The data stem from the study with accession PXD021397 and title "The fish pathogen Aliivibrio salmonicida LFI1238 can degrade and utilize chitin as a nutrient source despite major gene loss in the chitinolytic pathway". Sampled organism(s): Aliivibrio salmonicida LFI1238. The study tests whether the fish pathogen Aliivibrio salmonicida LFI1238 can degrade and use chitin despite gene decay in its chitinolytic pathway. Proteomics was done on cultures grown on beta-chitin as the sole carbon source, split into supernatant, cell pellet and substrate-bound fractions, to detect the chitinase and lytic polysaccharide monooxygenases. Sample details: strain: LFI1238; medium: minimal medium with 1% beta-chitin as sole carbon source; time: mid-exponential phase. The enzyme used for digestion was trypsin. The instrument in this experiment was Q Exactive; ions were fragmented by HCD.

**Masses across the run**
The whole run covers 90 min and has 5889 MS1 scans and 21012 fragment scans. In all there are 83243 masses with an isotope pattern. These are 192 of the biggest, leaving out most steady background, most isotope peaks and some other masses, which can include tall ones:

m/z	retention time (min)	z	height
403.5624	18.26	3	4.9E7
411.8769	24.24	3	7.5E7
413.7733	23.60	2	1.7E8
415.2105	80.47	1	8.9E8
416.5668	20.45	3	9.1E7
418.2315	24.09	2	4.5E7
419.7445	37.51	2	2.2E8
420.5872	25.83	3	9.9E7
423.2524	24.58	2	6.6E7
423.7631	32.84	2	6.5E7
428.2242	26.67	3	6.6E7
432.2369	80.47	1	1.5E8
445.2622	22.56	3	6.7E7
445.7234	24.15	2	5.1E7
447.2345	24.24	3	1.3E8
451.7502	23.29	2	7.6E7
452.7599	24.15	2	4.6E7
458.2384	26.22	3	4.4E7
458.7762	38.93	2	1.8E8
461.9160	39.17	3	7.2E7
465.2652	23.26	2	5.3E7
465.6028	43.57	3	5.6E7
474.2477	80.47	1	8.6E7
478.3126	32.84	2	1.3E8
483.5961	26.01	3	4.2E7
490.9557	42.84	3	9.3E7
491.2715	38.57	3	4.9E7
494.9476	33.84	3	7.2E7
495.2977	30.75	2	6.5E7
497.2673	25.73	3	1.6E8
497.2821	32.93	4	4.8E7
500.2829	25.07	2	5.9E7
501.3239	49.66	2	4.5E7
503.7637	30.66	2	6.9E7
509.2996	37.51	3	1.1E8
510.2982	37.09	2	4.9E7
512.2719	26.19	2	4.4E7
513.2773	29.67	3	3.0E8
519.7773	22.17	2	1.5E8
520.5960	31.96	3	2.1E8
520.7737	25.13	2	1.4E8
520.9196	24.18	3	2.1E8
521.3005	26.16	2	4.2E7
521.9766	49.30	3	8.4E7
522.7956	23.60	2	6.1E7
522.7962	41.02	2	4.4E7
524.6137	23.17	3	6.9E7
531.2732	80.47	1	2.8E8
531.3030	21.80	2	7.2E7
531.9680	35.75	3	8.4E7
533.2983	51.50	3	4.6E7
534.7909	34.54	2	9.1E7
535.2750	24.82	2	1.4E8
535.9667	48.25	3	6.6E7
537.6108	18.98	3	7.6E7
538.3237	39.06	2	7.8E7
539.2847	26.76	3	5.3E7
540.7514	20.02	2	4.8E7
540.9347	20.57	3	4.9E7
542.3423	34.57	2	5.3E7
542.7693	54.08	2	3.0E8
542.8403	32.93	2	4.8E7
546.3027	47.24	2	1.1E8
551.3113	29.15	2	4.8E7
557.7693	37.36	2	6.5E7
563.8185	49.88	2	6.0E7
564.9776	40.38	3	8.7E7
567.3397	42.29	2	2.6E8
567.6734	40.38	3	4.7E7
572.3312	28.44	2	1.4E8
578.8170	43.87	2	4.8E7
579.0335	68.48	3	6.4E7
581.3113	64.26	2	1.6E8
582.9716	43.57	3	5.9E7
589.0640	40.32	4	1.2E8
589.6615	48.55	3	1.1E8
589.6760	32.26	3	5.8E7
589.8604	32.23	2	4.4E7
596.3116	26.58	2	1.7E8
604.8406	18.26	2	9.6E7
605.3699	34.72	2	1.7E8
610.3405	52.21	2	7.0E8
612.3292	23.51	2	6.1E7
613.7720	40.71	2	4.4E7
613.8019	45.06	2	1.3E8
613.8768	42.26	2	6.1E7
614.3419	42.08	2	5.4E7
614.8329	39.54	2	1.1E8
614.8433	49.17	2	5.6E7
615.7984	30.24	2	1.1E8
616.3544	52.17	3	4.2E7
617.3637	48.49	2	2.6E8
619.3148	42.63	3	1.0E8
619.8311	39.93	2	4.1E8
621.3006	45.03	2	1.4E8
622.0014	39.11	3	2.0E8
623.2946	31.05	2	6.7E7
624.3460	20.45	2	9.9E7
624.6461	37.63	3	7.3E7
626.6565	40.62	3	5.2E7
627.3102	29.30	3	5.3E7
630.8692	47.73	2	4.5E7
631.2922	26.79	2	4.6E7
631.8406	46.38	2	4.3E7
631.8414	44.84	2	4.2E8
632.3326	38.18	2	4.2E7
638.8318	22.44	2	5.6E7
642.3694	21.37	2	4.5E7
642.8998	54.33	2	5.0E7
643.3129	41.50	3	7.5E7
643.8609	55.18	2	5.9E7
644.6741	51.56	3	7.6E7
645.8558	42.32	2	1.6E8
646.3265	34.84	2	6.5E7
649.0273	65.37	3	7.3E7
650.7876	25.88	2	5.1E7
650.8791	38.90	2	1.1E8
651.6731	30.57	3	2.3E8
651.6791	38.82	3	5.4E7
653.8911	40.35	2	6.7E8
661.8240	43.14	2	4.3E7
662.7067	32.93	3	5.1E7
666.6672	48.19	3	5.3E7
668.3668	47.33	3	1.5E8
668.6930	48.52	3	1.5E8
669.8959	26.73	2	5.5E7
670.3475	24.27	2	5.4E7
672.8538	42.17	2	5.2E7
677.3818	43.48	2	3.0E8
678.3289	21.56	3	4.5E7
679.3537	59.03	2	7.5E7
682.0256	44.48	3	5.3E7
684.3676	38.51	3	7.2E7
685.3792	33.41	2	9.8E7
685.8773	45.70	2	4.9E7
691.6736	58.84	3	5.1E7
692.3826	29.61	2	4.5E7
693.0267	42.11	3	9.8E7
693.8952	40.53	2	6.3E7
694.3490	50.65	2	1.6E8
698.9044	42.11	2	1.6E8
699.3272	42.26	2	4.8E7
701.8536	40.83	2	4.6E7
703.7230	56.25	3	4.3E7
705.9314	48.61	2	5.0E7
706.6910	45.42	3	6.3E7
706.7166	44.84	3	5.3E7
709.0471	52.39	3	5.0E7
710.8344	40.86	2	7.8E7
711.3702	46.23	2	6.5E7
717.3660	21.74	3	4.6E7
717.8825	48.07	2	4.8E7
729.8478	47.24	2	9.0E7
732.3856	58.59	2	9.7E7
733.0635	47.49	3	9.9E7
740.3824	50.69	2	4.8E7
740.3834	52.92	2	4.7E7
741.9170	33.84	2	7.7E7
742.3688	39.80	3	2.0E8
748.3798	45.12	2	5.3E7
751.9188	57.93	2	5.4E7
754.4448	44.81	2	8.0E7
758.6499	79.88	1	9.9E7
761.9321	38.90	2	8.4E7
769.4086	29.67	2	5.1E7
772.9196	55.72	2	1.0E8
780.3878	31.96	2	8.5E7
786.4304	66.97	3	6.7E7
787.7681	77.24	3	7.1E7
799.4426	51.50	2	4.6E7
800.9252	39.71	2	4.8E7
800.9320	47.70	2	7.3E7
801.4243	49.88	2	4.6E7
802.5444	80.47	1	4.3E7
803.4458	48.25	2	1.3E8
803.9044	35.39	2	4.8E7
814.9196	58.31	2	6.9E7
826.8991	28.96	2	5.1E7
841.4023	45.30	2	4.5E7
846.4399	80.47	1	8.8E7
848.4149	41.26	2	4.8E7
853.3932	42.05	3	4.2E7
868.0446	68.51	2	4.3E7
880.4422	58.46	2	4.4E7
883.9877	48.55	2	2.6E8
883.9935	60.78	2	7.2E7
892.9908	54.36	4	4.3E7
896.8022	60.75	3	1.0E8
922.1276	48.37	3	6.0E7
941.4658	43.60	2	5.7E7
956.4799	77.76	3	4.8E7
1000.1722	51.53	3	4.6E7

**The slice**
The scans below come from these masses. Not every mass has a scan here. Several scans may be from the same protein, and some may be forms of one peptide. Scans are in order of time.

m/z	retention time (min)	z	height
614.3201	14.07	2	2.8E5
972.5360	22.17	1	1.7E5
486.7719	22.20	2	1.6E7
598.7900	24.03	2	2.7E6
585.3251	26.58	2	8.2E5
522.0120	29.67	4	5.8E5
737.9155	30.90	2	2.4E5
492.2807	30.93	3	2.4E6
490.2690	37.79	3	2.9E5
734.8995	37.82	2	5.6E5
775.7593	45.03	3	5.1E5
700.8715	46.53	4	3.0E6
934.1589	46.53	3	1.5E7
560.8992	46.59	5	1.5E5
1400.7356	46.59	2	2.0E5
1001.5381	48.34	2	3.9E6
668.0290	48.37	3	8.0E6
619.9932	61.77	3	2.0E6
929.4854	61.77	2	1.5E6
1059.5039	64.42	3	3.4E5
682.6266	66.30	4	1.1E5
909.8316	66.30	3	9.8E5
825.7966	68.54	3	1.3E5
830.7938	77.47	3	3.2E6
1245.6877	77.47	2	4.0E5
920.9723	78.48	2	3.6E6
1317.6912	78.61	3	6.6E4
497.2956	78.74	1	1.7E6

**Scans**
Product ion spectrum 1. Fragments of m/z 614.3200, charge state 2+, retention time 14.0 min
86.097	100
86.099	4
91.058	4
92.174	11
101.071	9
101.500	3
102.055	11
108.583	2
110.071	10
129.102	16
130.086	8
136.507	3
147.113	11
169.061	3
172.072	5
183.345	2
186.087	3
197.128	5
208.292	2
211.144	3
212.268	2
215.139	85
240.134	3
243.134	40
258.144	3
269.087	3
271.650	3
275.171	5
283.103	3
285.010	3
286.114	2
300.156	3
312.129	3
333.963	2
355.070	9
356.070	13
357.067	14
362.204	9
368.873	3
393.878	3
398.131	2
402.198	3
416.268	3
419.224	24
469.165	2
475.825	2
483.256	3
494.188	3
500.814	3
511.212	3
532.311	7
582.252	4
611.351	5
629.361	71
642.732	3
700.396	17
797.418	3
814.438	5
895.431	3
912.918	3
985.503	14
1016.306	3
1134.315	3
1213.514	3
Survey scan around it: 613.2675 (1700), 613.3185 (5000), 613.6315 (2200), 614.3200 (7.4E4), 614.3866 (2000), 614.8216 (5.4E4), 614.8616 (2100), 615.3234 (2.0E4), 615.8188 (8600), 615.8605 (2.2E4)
Call: LEGNNAPLGSQK
Assignment confidence: high
Source protein: Succinate--CoA ligase [ADP-forming] subunit beta (sucC, B6EHV6)
Identified fragments: 147.113: y1, 275.171: y2, 362.204: y3, 419.224: y4, 532.311: y5, 629.361: y6, 700.396: y7, 814.438: y8, 985.503: y10, 243.134: b2, 300.156: b3, 129.102: y1-H2O, 130.086: y1-NH3, 258.144: y2-NH3, 402.198: y4-NH3, 611.351: y6-H2O, 797.418: y8-NH3, 511.212: b5-NH3, 582.252: b6-NH3, 215.139: a2, 172.072: int GN, 186.087: int NA, 211.144: int PL, 286.114: int GNN, 483.256: int PLGSQ, 86.097: Imm-L/I, 101.071: Imm-Q, 102.055: Imm-E

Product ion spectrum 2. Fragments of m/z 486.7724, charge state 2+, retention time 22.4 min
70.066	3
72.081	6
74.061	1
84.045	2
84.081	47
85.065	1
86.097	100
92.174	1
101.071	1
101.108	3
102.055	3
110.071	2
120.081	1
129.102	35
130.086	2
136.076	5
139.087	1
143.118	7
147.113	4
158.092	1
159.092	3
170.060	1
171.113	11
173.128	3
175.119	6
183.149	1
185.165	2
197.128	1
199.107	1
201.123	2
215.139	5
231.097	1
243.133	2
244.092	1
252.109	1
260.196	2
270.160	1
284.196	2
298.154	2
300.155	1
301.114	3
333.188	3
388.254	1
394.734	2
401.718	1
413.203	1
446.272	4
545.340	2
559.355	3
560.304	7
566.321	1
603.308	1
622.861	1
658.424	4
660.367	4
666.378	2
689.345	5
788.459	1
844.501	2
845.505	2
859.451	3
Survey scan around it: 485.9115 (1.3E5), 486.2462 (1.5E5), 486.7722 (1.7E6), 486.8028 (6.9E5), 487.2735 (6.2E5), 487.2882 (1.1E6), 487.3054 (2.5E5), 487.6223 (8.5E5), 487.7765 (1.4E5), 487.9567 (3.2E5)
Call: LGLEGDQIK
Assignment confidence: high
Source protein: Succinate--CoA ligase [ADP-forming] subunit beta (sucC, B6EHV6)
Identified fragments: 147.113: y1, 260.196: y2, 388.254: y3, 560.304: y5, 689.345: y6, 401.718: y7++, 859.451: y8, 171.113: b2, 284.196: b3, 129.102: y1-H2O, 130.086: y1-NH3, 143.118: a2, 215.139: int LE-CO, 243.133: int LE, 244.092: int DQ, 300.155: int GLE, 301.114: int GDQ, 84.045: Imm-E-H2O, 84.081: Imm-K-NH3, 86.097: Imm-L/I, 101.071: Imm-Q, 101.108: Imm-K, 102.055: Imm-E

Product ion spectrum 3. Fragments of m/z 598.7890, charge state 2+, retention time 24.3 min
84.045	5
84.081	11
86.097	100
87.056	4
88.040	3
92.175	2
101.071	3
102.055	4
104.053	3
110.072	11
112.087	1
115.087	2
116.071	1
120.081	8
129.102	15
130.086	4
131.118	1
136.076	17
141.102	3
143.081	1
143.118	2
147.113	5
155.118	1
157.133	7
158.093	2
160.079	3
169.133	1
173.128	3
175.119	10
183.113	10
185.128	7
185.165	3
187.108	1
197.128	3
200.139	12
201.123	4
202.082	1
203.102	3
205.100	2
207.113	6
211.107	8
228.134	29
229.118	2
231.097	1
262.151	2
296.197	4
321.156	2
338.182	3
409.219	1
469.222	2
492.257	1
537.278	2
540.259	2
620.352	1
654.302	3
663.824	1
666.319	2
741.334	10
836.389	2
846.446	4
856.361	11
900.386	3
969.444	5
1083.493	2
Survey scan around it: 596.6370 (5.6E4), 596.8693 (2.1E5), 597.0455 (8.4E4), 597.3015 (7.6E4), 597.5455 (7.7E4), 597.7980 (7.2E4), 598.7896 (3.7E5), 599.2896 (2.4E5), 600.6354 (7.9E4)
Call: INIDSNAMYR
Assignment confidence: high
Source protein: Succinate--CoA ligase [ADP-forming] subunit beta (sucC, B6EHV6)
Identified fragments: 175.119: y1, 338.182: y2, 469.222: y3, 540.259: y4, 654.302: y5, 741.334: y6, 856.361: y7, 969.444: y8, 1083.493: y9, 228.134: b2, 158.093: y1-NH3, 321.156: y2-NH3, 211.107: b2-NH3, 200.139: a2, 201.123: int ID-CO, 202.082: int SN, 229.118: int ID, 86.097: Imm-L/I, 87.056: Imm-N, 88.040: Imm-D, 104.053: Imm-M, 112.087: Imm-R-NH3, 136.076: Imm-Y

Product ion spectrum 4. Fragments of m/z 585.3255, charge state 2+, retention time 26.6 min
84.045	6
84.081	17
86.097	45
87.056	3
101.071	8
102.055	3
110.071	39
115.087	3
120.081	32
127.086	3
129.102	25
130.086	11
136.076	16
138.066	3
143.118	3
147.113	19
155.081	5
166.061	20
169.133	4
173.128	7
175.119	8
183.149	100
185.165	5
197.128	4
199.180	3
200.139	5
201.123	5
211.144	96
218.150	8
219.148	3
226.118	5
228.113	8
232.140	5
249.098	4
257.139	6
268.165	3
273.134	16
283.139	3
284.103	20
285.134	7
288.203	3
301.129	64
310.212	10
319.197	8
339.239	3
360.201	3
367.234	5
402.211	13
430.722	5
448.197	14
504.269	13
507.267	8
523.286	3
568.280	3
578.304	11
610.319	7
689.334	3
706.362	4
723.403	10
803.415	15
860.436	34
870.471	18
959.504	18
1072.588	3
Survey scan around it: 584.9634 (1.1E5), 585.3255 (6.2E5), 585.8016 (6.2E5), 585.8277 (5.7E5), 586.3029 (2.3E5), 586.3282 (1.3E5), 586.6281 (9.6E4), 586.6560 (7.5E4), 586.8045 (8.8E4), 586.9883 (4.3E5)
Call: PLVGPQAFQGR
Assignment confidence: high
Source protein: Succinate--CoA ligase [ADP-forming] subunit beta (sucC, B6EHV6)
Identified fragments: 175.119: y1, 232.140: y2, 360.201: y3, 507.267: y4, 578.304: y5, 706.362: y6, 803.415: y7, 402.211: y7++, 860.436: y8, 430.722: y8++, 959.504: y9, 1072.588: y10, 211.144: b2, 310.212: b3, 367.234: b4, 689.334: y6-NH3, 183.149: a2, 339.239: a4, 127.086: int GP-CO, 155.081: int GP, 226.118: int PQ, 283.139: int GPQ, 84.045: Imm-Q-NH3, 86.097: Imm-L/I, 101.071: Imm-Q, 120.081: Imm-F

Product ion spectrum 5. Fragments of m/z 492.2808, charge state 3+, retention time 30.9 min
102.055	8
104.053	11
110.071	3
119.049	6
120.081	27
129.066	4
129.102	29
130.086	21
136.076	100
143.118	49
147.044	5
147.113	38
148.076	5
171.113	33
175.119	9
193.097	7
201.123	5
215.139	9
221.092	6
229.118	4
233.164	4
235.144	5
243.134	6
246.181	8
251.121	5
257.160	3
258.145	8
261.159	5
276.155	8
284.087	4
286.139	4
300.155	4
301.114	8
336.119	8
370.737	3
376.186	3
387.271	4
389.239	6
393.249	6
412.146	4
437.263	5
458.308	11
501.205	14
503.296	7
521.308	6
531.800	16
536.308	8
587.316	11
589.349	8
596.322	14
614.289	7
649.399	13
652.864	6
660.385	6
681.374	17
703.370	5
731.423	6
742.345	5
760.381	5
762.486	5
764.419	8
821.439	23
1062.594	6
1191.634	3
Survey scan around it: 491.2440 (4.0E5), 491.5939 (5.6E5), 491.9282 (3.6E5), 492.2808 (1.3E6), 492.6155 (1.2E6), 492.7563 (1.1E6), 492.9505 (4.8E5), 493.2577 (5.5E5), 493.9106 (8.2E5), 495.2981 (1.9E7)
Relative to scan 2, this peptide measures about 502.29 Da heavier. Recurring here: scan 2's b2 and y1. Moved by the same mass, divided by the ion's charge: scan 2's y2 to 762.486 (y6 here), y5 to 1062.594 (y9 here), y6 to 1191.634 (y10 here), y7++ to 652.864 (y11++ here).
Call: LGLEGDQIKQFVK
Assignment confidence: high
Source protein: Succinate--CoA ligase [ADP-forming] subunit beta (sucC, B6EHV6)
Identified fragments: 147.113: y1, 246.181: y2, 393.249: y3, 521.308: y4, 261.159: y4++, 649.399: y5, 762.486: y6, 1062.594: y9, 531.800: y9++, 1191.634: y10, 596.322: y10++, 652.864: y11++, 681.374: y12++, 171.113: b2, 129.102: y1-H2O, 130.086: y1-NH3, 503.296: y4-H2O, 437.263: y7-NH3++, 587.316: y10-H2O++, 143.118: a2, 215.139: int LE-CO, 243.134: int LE, 257.160: int KQ, 300.155: int GLE, 301.114: int GDQ, 102.055: Imm-E, 120.081: Imm-F
Probably co-isolated: NRDDLQAAMAIVR [z=3] - 175.119: y1, 387.271: y3, 458.308: y4, 501.205: b4, 589.349: y5, 614.289: b5, 660.385: y6, 731.423: y7, 742.345: b6

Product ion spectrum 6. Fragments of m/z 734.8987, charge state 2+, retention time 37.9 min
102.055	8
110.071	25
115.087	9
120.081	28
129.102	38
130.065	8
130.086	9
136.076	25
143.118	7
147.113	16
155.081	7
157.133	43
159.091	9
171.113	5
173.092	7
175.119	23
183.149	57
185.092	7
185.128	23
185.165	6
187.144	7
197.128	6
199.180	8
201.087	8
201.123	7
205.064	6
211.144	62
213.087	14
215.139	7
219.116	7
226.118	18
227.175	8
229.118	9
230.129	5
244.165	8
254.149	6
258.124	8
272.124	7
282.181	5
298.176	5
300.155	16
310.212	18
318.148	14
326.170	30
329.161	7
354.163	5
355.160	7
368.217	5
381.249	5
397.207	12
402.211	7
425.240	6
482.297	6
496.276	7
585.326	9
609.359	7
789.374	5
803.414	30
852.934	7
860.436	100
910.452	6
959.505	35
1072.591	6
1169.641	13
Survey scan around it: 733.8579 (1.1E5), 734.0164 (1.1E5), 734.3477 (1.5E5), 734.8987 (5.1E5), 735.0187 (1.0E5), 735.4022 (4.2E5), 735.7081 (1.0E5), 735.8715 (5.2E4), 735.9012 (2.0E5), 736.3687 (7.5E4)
Relative to scan 4, this peptide measures about 299.15 Da heavier. The peaks in common include scan 4's y1, y7, y7++, y8, y9 and y10. Shifted by that mass: that scan's b3 to 609.359 (b6 here).
Call: AIDPLVGPQAFQGR
Assignment confidence: high
Source protein: Succinate--CoA ligase [ADP-forming] subunit beta (sucC, B6EHV6)
Identified fragments: 175.119: y1, 803.414: y7, 402.211: y7++, 860.436: y8, 959.505: y9, 1072.591: y10, 1169.641: y11, 585.326: y11++, 185.128: b2, 300.155: b3, 397.207: b4, 609.359: b6, 157.133: a2, 254.149: int VGP, 310.212: int PLV, 326.170: int IDP, 425.240: int DPLV, 120.081: Imm-F

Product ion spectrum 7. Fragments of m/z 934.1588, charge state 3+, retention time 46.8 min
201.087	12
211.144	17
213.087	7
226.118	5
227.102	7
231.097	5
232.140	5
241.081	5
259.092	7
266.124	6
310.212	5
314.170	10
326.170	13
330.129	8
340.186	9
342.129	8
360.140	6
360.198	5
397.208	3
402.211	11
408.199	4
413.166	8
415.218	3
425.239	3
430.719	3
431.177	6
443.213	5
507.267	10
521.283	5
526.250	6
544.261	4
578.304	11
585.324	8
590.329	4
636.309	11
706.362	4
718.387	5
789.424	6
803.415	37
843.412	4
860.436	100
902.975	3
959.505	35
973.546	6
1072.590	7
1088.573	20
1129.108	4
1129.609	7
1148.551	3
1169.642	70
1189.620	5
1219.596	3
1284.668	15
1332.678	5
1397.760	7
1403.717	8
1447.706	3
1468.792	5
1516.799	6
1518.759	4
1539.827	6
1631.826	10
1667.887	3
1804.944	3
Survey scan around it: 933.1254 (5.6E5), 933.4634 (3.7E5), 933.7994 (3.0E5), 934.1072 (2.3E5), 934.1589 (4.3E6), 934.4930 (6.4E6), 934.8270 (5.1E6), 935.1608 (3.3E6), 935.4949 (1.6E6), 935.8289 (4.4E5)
Compared with scan 6, the neutral mass is about 1331.67 Da heavier. The peaks in common include that scan's y7, y7++, y8, y9, y10, y11 and y11++. Moved by the same mass: scan 6's b2 to 1516.799 (b14 here), b3 to 1631.826 (b15 here).
Call: IAEETPELIHQAAIDPLVGPQAFQGR
Assignment confidence: high
Source protein: Succinate--CoA ligase [ADP-forming] subunit beta (sucC, B6EHV6)
Identified fragments: 232.140: y2, 360.198: y3, 507.267: y4, 578.304: y5, 706.362: y6, 803.415: y7, 402.211: y7++, 860.436: y8, 430.719: y8++, 959.505: y9, 1072.590: y10, 1169.642: y11, 585.324: y11++, 1284.668: y12, 1397.760: y13, 1468.792: y14, 1539.827: y15, 1667.887: y16, 1804.944: y17, 902.975: y17++, 1129.108: y21++, 314.170: b3, 443.213: b4, 544.261: b5, 1332.678: b12, 1403.717: b13, 1516.799: b14, 1631.826: b15, 843.412: y8-NH3, 526.250: b5-H2O, 415.218: a4, 201.087: int AE, 211.144: int PL, 213.087: int DP, 226.118: int PQ, 227.102: int PE, 231.097: int ET, 241.081: int EE-H2O, 259.092: int EE, 266.124: int HQ, 310.212: int PLV, 326.170: int IDP, 330.129: int AEE, 340.186: int PEL, 342.129: int EET-H2O, 360.140: int EET, 397.208: int AIDP, 408.199: int HQAA, 425.239: int DPLV, 431.177: int AEET, 590.329: int PELIH, 718.387: int PELIHQ, 1129.609: y21++ iso1

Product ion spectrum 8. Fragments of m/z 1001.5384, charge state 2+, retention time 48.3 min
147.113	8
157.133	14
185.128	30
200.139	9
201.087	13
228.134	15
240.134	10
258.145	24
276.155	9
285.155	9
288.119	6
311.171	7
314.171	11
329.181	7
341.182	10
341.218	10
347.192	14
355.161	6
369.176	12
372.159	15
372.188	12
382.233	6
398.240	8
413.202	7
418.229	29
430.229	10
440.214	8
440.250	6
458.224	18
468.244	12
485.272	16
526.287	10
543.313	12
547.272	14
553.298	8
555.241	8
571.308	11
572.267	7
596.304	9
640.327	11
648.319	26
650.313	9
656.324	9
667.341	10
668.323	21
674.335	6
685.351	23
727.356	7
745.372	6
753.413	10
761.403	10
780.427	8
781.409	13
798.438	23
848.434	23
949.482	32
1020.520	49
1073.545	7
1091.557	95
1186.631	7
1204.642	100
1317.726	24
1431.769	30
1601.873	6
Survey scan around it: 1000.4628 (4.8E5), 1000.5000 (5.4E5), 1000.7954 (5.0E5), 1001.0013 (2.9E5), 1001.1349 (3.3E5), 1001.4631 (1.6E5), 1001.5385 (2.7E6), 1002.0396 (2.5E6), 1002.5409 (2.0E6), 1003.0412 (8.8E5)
Call: LAESGLNIIAATSLTEAAEK
Assignment confidence: high
Source protein: Succinate--CoA ligase [ADP-forming] subunit beta (sucC, B6EHV6)
Identified fragments: 147.113: y1, 276.155: y2, 347.192: y3, 418.229: y4, 547.272: y5, 648.319: y6, 761.403: y7, 848.434: y8, 949.482: y9, 1020.520: y10, 1091.557: y11, 1204.642: y12, 1317.726: y13, 1431.769: y14, 1601.873: y16, 185.128: b2, 314.171: b3, 458.224: b5, 571.308: b6, 685.351: b7, 798.438: b8, 258.145: y2-H2O, 329.181: y3-H2O, 1073.545: y11-H2O, 1186.631: y12-H2O, 440.214: b5-H2O, 553.298: b6-H2O, 667.341: b7-H2O, 668.323: b7-NH3, 780.427: b8-H2O, 781.409: b8-NH3, 157.133: a2, 430.229: a5, 543.313: a6, 200.139: int LN-CO, 201.087: int AE, 228.134: int LN, 285.155: int GLN, 288.119: int AES, 341.218: int LNI, 372.188: int SGLN, 398.240: int GLNI

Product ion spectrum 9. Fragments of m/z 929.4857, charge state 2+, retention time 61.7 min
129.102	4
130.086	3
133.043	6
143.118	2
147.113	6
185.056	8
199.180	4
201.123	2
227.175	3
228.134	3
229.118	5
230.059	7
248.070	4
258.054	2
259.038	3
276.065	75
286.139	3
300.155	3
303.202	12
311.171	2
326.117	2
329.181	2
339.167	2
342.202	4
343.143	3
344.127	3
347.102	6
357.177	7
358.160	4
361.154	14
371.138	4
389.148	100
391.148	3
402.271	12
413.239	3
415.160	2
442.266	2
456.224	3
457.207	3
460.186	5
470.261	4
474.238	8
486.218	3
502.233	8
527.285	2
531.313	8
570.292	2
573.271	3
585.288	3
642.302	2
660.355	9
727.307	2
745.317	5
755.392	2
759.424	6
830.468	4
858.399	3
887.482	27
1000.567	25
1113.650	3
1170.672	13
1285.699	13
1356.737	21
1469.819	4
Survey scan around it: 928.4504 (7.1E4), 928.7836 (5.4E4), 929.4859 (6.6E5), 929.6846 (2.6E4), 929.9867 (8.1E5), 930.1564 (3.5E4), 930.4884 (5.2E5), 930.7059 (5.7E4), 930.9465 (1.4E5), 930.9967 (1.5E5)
Call: C(+57.02)DLIADGIIGAVEEVGVK
Assignment confidence: high
Source protein: Succinate--CoA ligase [ADP-forming] subunit beta (sucC, B6EHV6)
Identified fragments: 147.113: y1, 303.202: y3, 402.271: y4, 531.313: y5, 660.355: y6, 759.424: y7, 830.468: y8, 887.482: y9, 1000.567: y10, 1113.650: y11, 1170.672: y12, 1285.699: y13, 1356.737: y14, 1469.819: y15, 276.065: b2, 389.148: b3, 502.233: b4, 573.271: b5, 745.317: b7, 858.399: b8, 129.102: y1-H2O, 130.086: y1-NH3, 258.054: b2-H2O, 371.138: b3-H2O, 727.307: b7-H2O, 133.043: a1, 248.070: a2, 361.154: a3, 474.238: a4, 199.180: int LI-CO, 201.123: int DL-CO, 227.175: int LI, 228.134: int GAV, 229.118: int DL, 286.139: int DGI, 300.155: int IAD, 342.202: int DLI, 357.177: int IADG, 358.160: int VEE, 413.239: int DLIA

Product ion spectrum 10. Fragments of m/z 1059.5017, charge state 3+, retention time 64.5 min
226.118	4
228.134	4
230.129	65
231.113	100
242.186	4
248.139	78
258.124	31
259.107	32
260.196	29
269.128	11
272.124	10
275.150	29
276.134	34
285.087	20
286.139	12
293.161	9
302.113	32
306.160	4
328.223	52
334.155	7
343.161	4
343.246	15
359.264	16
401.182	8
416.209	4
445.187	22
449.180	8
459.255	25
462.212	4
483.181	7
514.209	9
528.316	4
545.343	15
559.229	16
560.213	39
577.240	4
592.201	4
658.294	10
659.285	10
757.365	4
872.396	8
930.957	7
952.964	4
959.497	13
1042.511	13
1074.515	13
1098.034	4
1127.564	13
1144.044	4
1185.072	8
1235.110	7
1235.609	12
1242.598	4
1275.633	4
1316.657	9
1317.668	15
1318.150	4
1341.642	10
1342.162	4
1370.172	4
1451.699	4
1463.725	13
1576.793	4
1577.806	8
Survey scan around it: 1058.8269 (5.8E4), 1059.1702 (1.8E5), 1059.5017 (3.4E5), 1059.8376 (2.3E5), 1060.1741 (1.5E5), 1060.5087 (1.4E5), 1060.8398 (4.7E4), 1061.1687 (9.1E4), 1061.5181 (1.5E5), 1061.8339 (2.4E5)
Call: none found

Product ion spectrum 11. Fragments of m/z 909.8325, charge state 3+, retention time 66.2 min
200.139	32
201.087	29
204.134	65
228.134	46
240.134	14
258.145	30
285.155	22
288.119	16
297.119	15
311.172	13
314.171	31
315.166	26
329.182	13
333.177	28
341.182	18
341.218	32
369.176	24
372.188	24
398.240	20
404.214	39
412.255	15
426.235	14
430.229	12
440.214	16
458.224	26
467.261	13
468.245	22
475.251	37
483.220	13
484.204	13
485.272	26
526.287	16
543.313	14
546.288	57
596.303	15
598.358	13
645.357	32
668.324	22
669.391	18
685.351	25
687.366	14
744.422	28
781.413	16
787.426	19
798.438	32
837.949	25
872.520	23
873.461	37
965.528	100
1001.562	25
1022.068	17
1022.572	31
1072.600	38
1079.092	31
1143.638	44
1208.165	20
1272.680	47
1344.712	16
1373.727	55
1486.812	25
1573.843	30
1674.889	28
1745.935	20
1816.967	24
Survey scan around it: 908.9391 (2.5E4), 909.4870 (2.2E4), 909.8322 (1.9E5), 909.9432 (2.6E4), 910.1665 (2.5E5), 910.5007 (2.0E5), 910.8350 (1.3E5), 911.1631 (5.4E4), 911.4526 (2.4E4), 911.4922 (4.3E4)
Relative to scan 8, this peptide measures about 725.41 Da heavier. Shared peaks include scan 8's b3, b5, b7 and b8. Shifted by that mass: scan 8's y1 to 872.520 (y9 here), y2 to 1001.562 (y10 here), y3 to 1072.600 (y11 here), y4 to 1143.638 (y12 here), y5 to 1272.680 (y13 here).
Call: LAESGLNIIAATSLTEAAEKVVAAAEGK
Assignment confidence: high
Source protein: Succinate--CoA ligase [ADP-forming] subunit beta (sucC, B6EHV6)
Identified fragments: 204.134: y2, 333.177: y3, 404.214: y4, 475.251: y5, 546.288: y6, 645.357: y7, 744.422: y8, 872.520: y9, 1001.562: y10, 1072.600: y11, 1143.638: y12, 1272.680: y13, 1373.727: y14, 687.366: y14++, 1486.812: y15, 1573.843: y16, 787.426: y16++, 1674.889: y17, 837.949: y17++, 1745.935: y18, 873.461: y18++, 1816.967: y19, 965.528: y20++, 1022.068: y21++, 1079.092: y22++, 314.171: b3, 458.224: b5, 685.351: b7, 798.438: b8, 315.166: y3-H2O, 440.214: b5-H2O, 668.324: b7-NH3, 781.413: b8-NH3, 430.229: a5, 200.139: int LN-CO, 201.087: int AE, 228.134: int LN, 240.134: int EK-H2O, 258.145: int EK, 285.155: int GLN, 288.119: int AES, 311.172: int AEK-H2O, 329.182: int AEK, 341.218: int LNI, 372.188: int SGLN, 398.240: int GLNI, 412.255: int NIIA, 1022.572: y21++ iso1

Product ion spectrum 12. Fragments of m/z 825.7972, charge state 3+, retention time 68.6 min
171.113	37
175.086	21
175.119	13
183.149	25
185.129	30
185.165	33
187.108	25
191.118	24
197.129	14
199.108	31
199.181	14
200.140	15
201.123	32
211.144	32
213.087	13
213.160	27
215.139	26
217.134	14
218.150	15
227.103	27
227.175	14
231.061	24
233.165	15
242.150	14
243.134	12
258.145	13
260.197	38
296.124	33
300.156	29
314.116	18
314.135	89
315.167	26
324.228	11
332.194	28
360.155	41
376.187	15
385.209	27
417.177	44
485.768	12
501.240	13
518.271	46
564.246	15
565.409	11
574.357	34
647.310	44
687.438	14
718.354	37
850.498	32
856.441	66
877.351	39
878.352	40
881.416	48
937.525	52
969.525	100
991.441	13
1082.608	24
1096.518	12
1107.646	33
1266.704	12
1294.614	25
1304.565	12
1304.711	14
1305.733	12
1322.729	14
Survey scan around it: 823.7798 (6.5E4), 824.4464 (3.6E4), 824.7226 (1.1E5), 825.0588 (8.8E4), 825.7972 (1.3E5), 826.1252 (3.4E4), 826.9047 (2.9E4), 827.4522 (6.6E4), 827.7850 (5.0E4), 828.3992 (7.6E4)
Call: DDSSKPLLLIAGGTGLSYINSILK
Assignment confidence: fairly high
Source protein: Probable flavin reductase LuxG (luxG, B6ESM2)
Identified fragments: 260.197: y2, 574.357: y5, 687.438: y6, 850.498: y7, 937.525: y8, 1107.646: y10, 1322.729: y13, 231.061: b2, 856.441: b8, 969.525: b9, 1082.608: b10, 1304.711: y13-H2O, 242.150: int IAG, 258.145: int GLS, 315.167: int INS, 324.228: int PLL

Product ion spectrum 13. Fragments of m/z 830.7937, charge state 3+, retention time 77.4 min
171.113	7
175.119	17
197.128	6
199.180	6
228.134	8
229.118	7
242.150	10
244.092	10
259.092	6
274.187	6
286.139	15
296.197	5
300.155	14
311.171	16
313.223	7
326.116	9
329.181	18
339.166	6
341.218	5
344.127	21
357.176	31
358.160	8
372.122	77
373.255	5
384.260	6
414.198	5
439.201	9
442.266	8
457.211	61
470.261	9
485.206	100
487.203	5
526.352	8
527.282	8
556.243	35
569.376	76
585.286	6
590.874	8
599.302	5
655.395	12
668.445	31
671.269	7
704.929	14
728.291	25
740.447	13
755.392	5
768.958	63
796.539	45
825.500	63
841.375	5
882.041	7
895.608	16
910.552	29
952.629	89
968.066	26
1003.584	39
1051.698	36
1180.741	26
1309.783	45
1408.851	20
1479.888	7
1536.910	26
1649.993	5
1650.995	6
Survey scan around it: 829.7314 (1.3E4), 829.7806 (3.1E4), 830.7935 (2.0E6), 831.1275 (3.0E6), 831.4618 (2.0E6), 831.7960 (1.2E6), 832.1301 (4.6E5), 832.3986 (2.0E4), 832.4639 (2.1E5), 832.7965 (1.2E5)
Call: C(+39.99)DLIADGIIGAVEEVGVKVPVVVR
Assignment confidence: medium
Source protein: Succinate--CoA ligase [ADP-forming] subunit beta (sucC, B6EHV6), if the peptide is right
Identified fragments: 175.119: y1, 274.187: y2, 373.255: y3, 569.376: y5, 668.445: y6, 796.539: y7, 895.608: y8, 952.629: y9, 1051.698: y10, 526.352: y10++, 1180.741: y11, 590.874: y11++, 1309.783: y12, 655.395: y12++, 1408.851: y13, 704.929: y13++, 1479.888: y14, 740.447: y14++, 1536.910: y15, 768.958: y15++, 1649.993: y16, 825.500: y16++, 882.041: y17++, 910.552: y18++, 968.066: y19++, 1003.584: y20++, 372.122: b3, 485.206: b4, 556.243: b5, 671.269: b6, 728.291: b7, 841.375: b8, 344.127: a3, 457.211: a4, 171.113: int GI, 197.128: int VP, 228.134: int GAV, 229.118: int DL, 242.150: int IGA, 244.092: int ADG, 259.092: int EE, 286.139: int DGI, 296.197: int VPV, 300.155: int IAD, 341.218: int GIIG, 357.176: int IADG, 358.160: int VEE, 384.260: int VGVK, 1650.995: y16 iso1

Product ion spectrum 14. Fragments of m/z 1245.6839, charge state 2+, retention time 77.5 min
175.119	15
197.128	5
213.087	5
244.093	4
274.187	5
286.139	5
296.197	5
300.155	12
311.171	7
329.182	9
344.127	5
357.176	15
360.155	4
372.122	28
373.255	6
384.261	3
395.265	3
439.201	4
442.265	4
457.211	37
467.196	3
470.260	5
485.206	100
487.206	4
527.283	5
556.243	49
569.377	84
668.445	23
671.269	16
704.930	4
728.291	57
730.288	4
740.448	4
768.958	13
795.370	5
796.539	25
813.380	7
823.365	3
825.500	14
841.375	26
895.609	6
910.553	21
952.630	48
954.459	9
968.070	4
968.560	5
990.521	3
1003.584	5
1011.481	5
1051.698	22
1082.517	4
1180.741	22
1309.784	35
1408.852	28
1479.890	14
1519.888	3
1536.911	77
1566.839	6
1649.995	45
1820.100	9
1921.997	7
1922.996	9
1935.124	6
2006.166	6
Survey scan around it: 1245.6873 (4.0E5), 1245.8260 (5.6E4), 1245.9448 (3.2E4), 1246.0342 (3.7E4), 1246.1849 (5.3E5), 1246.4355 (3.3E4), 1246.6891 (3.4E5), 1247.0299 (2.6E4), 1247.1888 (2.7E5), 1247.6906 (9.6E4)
Call: C(+39.99)DLIADGIIGAVEEVGVKVPVVVR
Assignment confidence: medium
Source protein: Succinate--CoA ligase [ADP-forming] subunit beta (sucC, B6EHV6), if the peptide is right
Identified fragments: 175.119: y1, 274.187: y2, 373.255: y3, 569.377: y5, 668.445: y6, 796.539: y7, 895.609: y8, 952.630: y9, 1051.698: y10, 1180.741: y11, 1309.784: y12, 1408.852: y13, 704.930: y13++, 1479.890: y14, 740.448: y14++, 1536.911: y15, 768.958: y15++, 1649.995: y16, 825.500: y16++, 1820.100: y18, 910.553: y18++, 1935.124: y19, 968.070: y19++, 2006.166: y20, 1003.584: y20++, 372.122: b3, 485.206: b4, 556.243: b5, 671.269: b6, 728.291: b7, 841.375: b8, 954.459: b9, 1011.481: b10, 1082.517: b11, 1921.997: b19, 1519.888: y15-NH3, 467.196: b4-H2O, 823.365: b8-H2O, 344.127: a3, 457.211: a4, 813.380: a8, 197.128: int VP, 244.093: int ADG, 286.139: int DGI, 296.197: int VPV, 300.155: int IAD, 357.176: int IADG, 384.261: int VGVK, 395.265: int VPVV, 1922.996: b19 iso1

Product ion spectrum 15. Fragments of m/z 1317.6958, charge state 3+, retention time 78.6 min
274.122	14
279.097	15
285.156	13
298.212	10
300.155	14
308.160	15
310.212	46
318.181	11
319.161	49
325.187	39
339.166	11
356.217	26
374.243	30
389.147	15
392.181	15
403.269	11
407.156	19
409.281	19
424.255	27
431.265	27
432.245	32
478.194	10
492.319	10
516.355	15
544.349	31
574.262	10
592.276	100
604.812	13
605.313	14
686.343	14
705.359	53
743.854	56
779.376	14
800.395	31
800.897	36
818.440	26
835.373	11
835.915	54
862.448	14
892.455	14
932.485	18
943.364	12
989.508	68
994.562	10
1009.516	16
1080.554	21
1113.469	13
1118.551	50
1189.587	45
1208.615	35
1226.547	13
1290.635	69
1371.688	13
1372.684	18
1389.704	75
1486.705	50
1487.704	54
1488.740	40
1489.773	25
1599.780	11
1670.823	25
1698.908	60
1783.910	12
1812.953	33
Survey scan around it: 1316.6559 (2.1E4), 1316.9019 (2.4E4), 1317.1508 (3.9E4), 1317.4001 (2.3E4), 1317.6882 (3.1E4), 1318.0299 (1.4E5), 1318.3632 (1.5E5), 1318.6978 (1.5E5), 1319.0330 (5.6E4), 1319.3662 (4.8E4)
Call: IFLGLGNM(+15.99)FAQYDLALLEINPLVVTAEGNLLC(+57.02)LDGK
Assignment confidence: high
Source protein: Succinate--CoA ligase [ADP-forming] subunit beta (sucC, B6EHV6)
Identified fragments: 319.161: y3, 432.245: y4, 592.276: y5, 705.359: y6, 818.440: y7, 932.485: y8, 989.508: y9, 1118.551: y10, 1189.587: y11, 1290.635: y12, 1389.704: y13, 1698.908: y16, 1812.953: y17, 374.243: b3, 431.265: b4, 544.349: b5, 862.448: b8, 1009.516: b9, 1080.554: b10, 1208.615: b11, 1371.688: b12, 1486.705: b13, 1599.780: b14, 1670.823: b15, 1783.910: b16, 574.262: y5-H2O, 1372.684: y13-NH3, 686.343: y13-H2O++, 403.269: a4, 516.355: a5, 274.122: int LC(+57.02), 279.097: int YD, 285.156: int LGN, 298.212: int LAL, 300.155: int DLA, 310.212: int PLV, 318.181: int FLG, 325.187: int INP, 356.217: int LLE, 389.147: int C(+57.02)LD, 392.181: int YDL, 407.156: int QYD, 409.281: int PLVV, 424.255: int NPLV, 478.194: int AQYD, 1487.704: b13 iso1

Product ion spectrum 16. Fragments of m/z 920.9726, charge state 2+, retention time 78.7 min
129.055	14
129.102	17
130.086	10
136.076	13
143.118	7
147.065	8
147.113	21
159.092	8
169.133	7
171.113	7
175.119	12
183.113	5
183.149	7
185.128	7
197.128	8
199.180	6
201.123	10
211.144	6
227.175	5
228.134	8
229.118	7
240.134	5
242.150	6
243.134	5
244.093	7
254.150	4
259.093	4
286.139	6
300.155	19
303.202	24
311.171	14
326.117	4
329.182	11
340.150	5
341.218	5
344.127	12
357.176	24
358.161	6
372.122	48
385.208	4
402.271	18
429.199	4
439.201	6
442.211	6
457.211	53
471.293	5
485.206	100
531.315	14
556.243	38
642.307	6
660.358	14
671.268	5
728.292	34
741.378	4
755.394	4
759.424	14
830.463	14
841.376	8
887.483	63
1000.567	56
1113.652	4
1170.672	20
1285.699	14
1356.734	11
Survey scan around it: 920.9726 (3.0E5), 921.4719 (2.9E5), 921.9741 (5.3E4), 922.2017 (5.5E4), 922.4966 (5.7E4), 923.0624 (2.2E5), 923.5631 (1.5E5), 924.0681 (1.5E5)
Against scan 9, this peptide measures about 17.03 Da lighter. Shared peaks include that scan's y7, y8, y9, y10, y11, y12, y13 and y14. Moved by the same mass: that scan's b3 to 372.122, b4 to 485.206, b5 to 556.243, b7 to 728.292, b8 to 841.376.
Call: C(+39.99)DLIADGIIGAVEEVGVK
Assignment confidence: medium
Source protein: Succinate--CoA ligase [ADP-forming] subunit beta (sucC, B6EHV6), if the peptide is right
Identified fragments: 147.113: y1, 303.202: y3, 402.271: y4, 531.315: y5, 660.358: y6, 759.424: y7, 830.463: y8, 887.483: y9, 1000.567: y10, 1113.652: y11, 1170.672: y12, 1285.699: y13, 1356.734: y14, 372.122: b3, 485.206: b4, 556.243: b5, 671.268: b6, 728.292: b7, 841.376: b8, 129.102: y1-H2O, 130.086: y1-NH3, 344.127: a3, 457.211: a4, 143.118: int GI-CO, 171.113: int GI, 185.128: int IA, 199.180: int LI-CO, 201.123: int DL-CO, 227.175: int LI, 228.134: int GAV, 229.118: int DL, 242.150: int IGA, 244.093: int ADG, 259.093: int EE, 286.139: int DGI, 300.155: int IAD, 340.150: int VEE-H2O, 341.218: int GIIG, 357.176: int IADG, 358.161: int VEE, 385.208: int EVGV, 429.199: int AVEE

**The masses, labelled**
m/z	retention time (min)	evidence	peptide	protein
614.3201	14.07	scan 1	LEGNNAPLGSQK	sucC
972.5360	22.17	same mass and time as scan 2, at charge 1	LGLEGDQIK	sucC
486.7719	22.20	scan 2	LGLEGDQIK	sucC
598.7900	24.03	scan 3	INIDSNAMYR	sucC
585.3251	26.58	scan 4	PLVGPQAFQGR	sucC
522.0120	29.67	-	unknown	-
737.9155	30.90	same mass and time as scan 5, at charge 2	LGLEGDQIKQFVK	sucC
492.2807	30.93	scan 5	LGLEGDQIKQFVK	sucC
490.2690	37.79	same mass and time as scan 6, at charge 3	AIDPLVGPQAFQGR	sucC
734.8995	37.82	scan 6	AIDPLVGPQAFQGR	sucC
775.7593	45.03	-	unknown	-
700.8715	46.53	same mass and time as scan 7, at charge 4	IAEETPELIHQAAIDPLVGPQAFQGR	sucC
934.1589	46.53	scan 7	IAEETPELIHQAAIDPLVGPQAFQGR	sucC
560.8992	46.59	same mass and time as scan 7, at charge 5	IAEETPELIHQAAIDPLVGPQAFQGR	sucC
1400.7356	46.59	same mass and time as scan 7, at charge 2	IAEETPELIHQAAIDPLVGPQAFQGR	sucC
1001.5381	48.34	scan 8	LAESGLNIIAATSLTEAAEK	sucC
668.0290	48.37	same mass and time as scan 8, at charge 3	LAESGLNIIAATSLTEAAEK	sucC
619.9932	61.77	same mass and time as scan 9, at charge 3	C(+57.02)DLIADGIIGAVEEVGVK	sucC
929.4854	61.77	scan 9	C(+57.02)DLIADGIIGAVEEVGVK	sucC
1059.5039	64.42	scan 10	unknown	-
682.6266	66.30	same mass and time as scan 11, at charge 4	LAESGLNIIAATSLTEAAEKVVAAAEGK	sucC
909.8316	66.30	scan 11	LAESGLNIIAATSLTEAAEKVVAAAEGK	sucC
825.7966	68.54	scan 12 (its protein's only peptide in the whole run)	DDSSKPLLLIAGGTGLSYINSILK	luxG (rests on one peptide)
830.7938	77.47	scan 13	C(+39.99)DLIADGIIGAVEEVGVKVPVVVR (uncertain)	sucC, if the peptide is right
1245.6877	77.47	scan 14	C(+39.99)DLIADGIIGAVEEVGVKVPVVVR (uncertain)	sucC, if the peptide is right
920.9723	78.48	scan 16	C(+39.99)DLIADGIIGAVEEVGVK (uncertain)	sucC, if the peptide is right
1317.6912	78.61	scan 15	IFLGLGNM(+15.99)FAQYDLALLEINPLVVTAEGNLLC(+57.02)LDGK	sucC
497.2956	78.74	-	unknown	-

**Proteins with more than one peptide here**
- Scans 1, 2, 3, 4, 5, 6, 7, 8, 9, 11 and 15: 11 peptides of Succinate--CoA ligase [ADP-forming] subunit beta (sucC, B6EHV6). These scans cover residues 136-161, 167-225, 325-342 and 349-388 of its 388 residues. Scans 13, 14 and 16 may belong here too.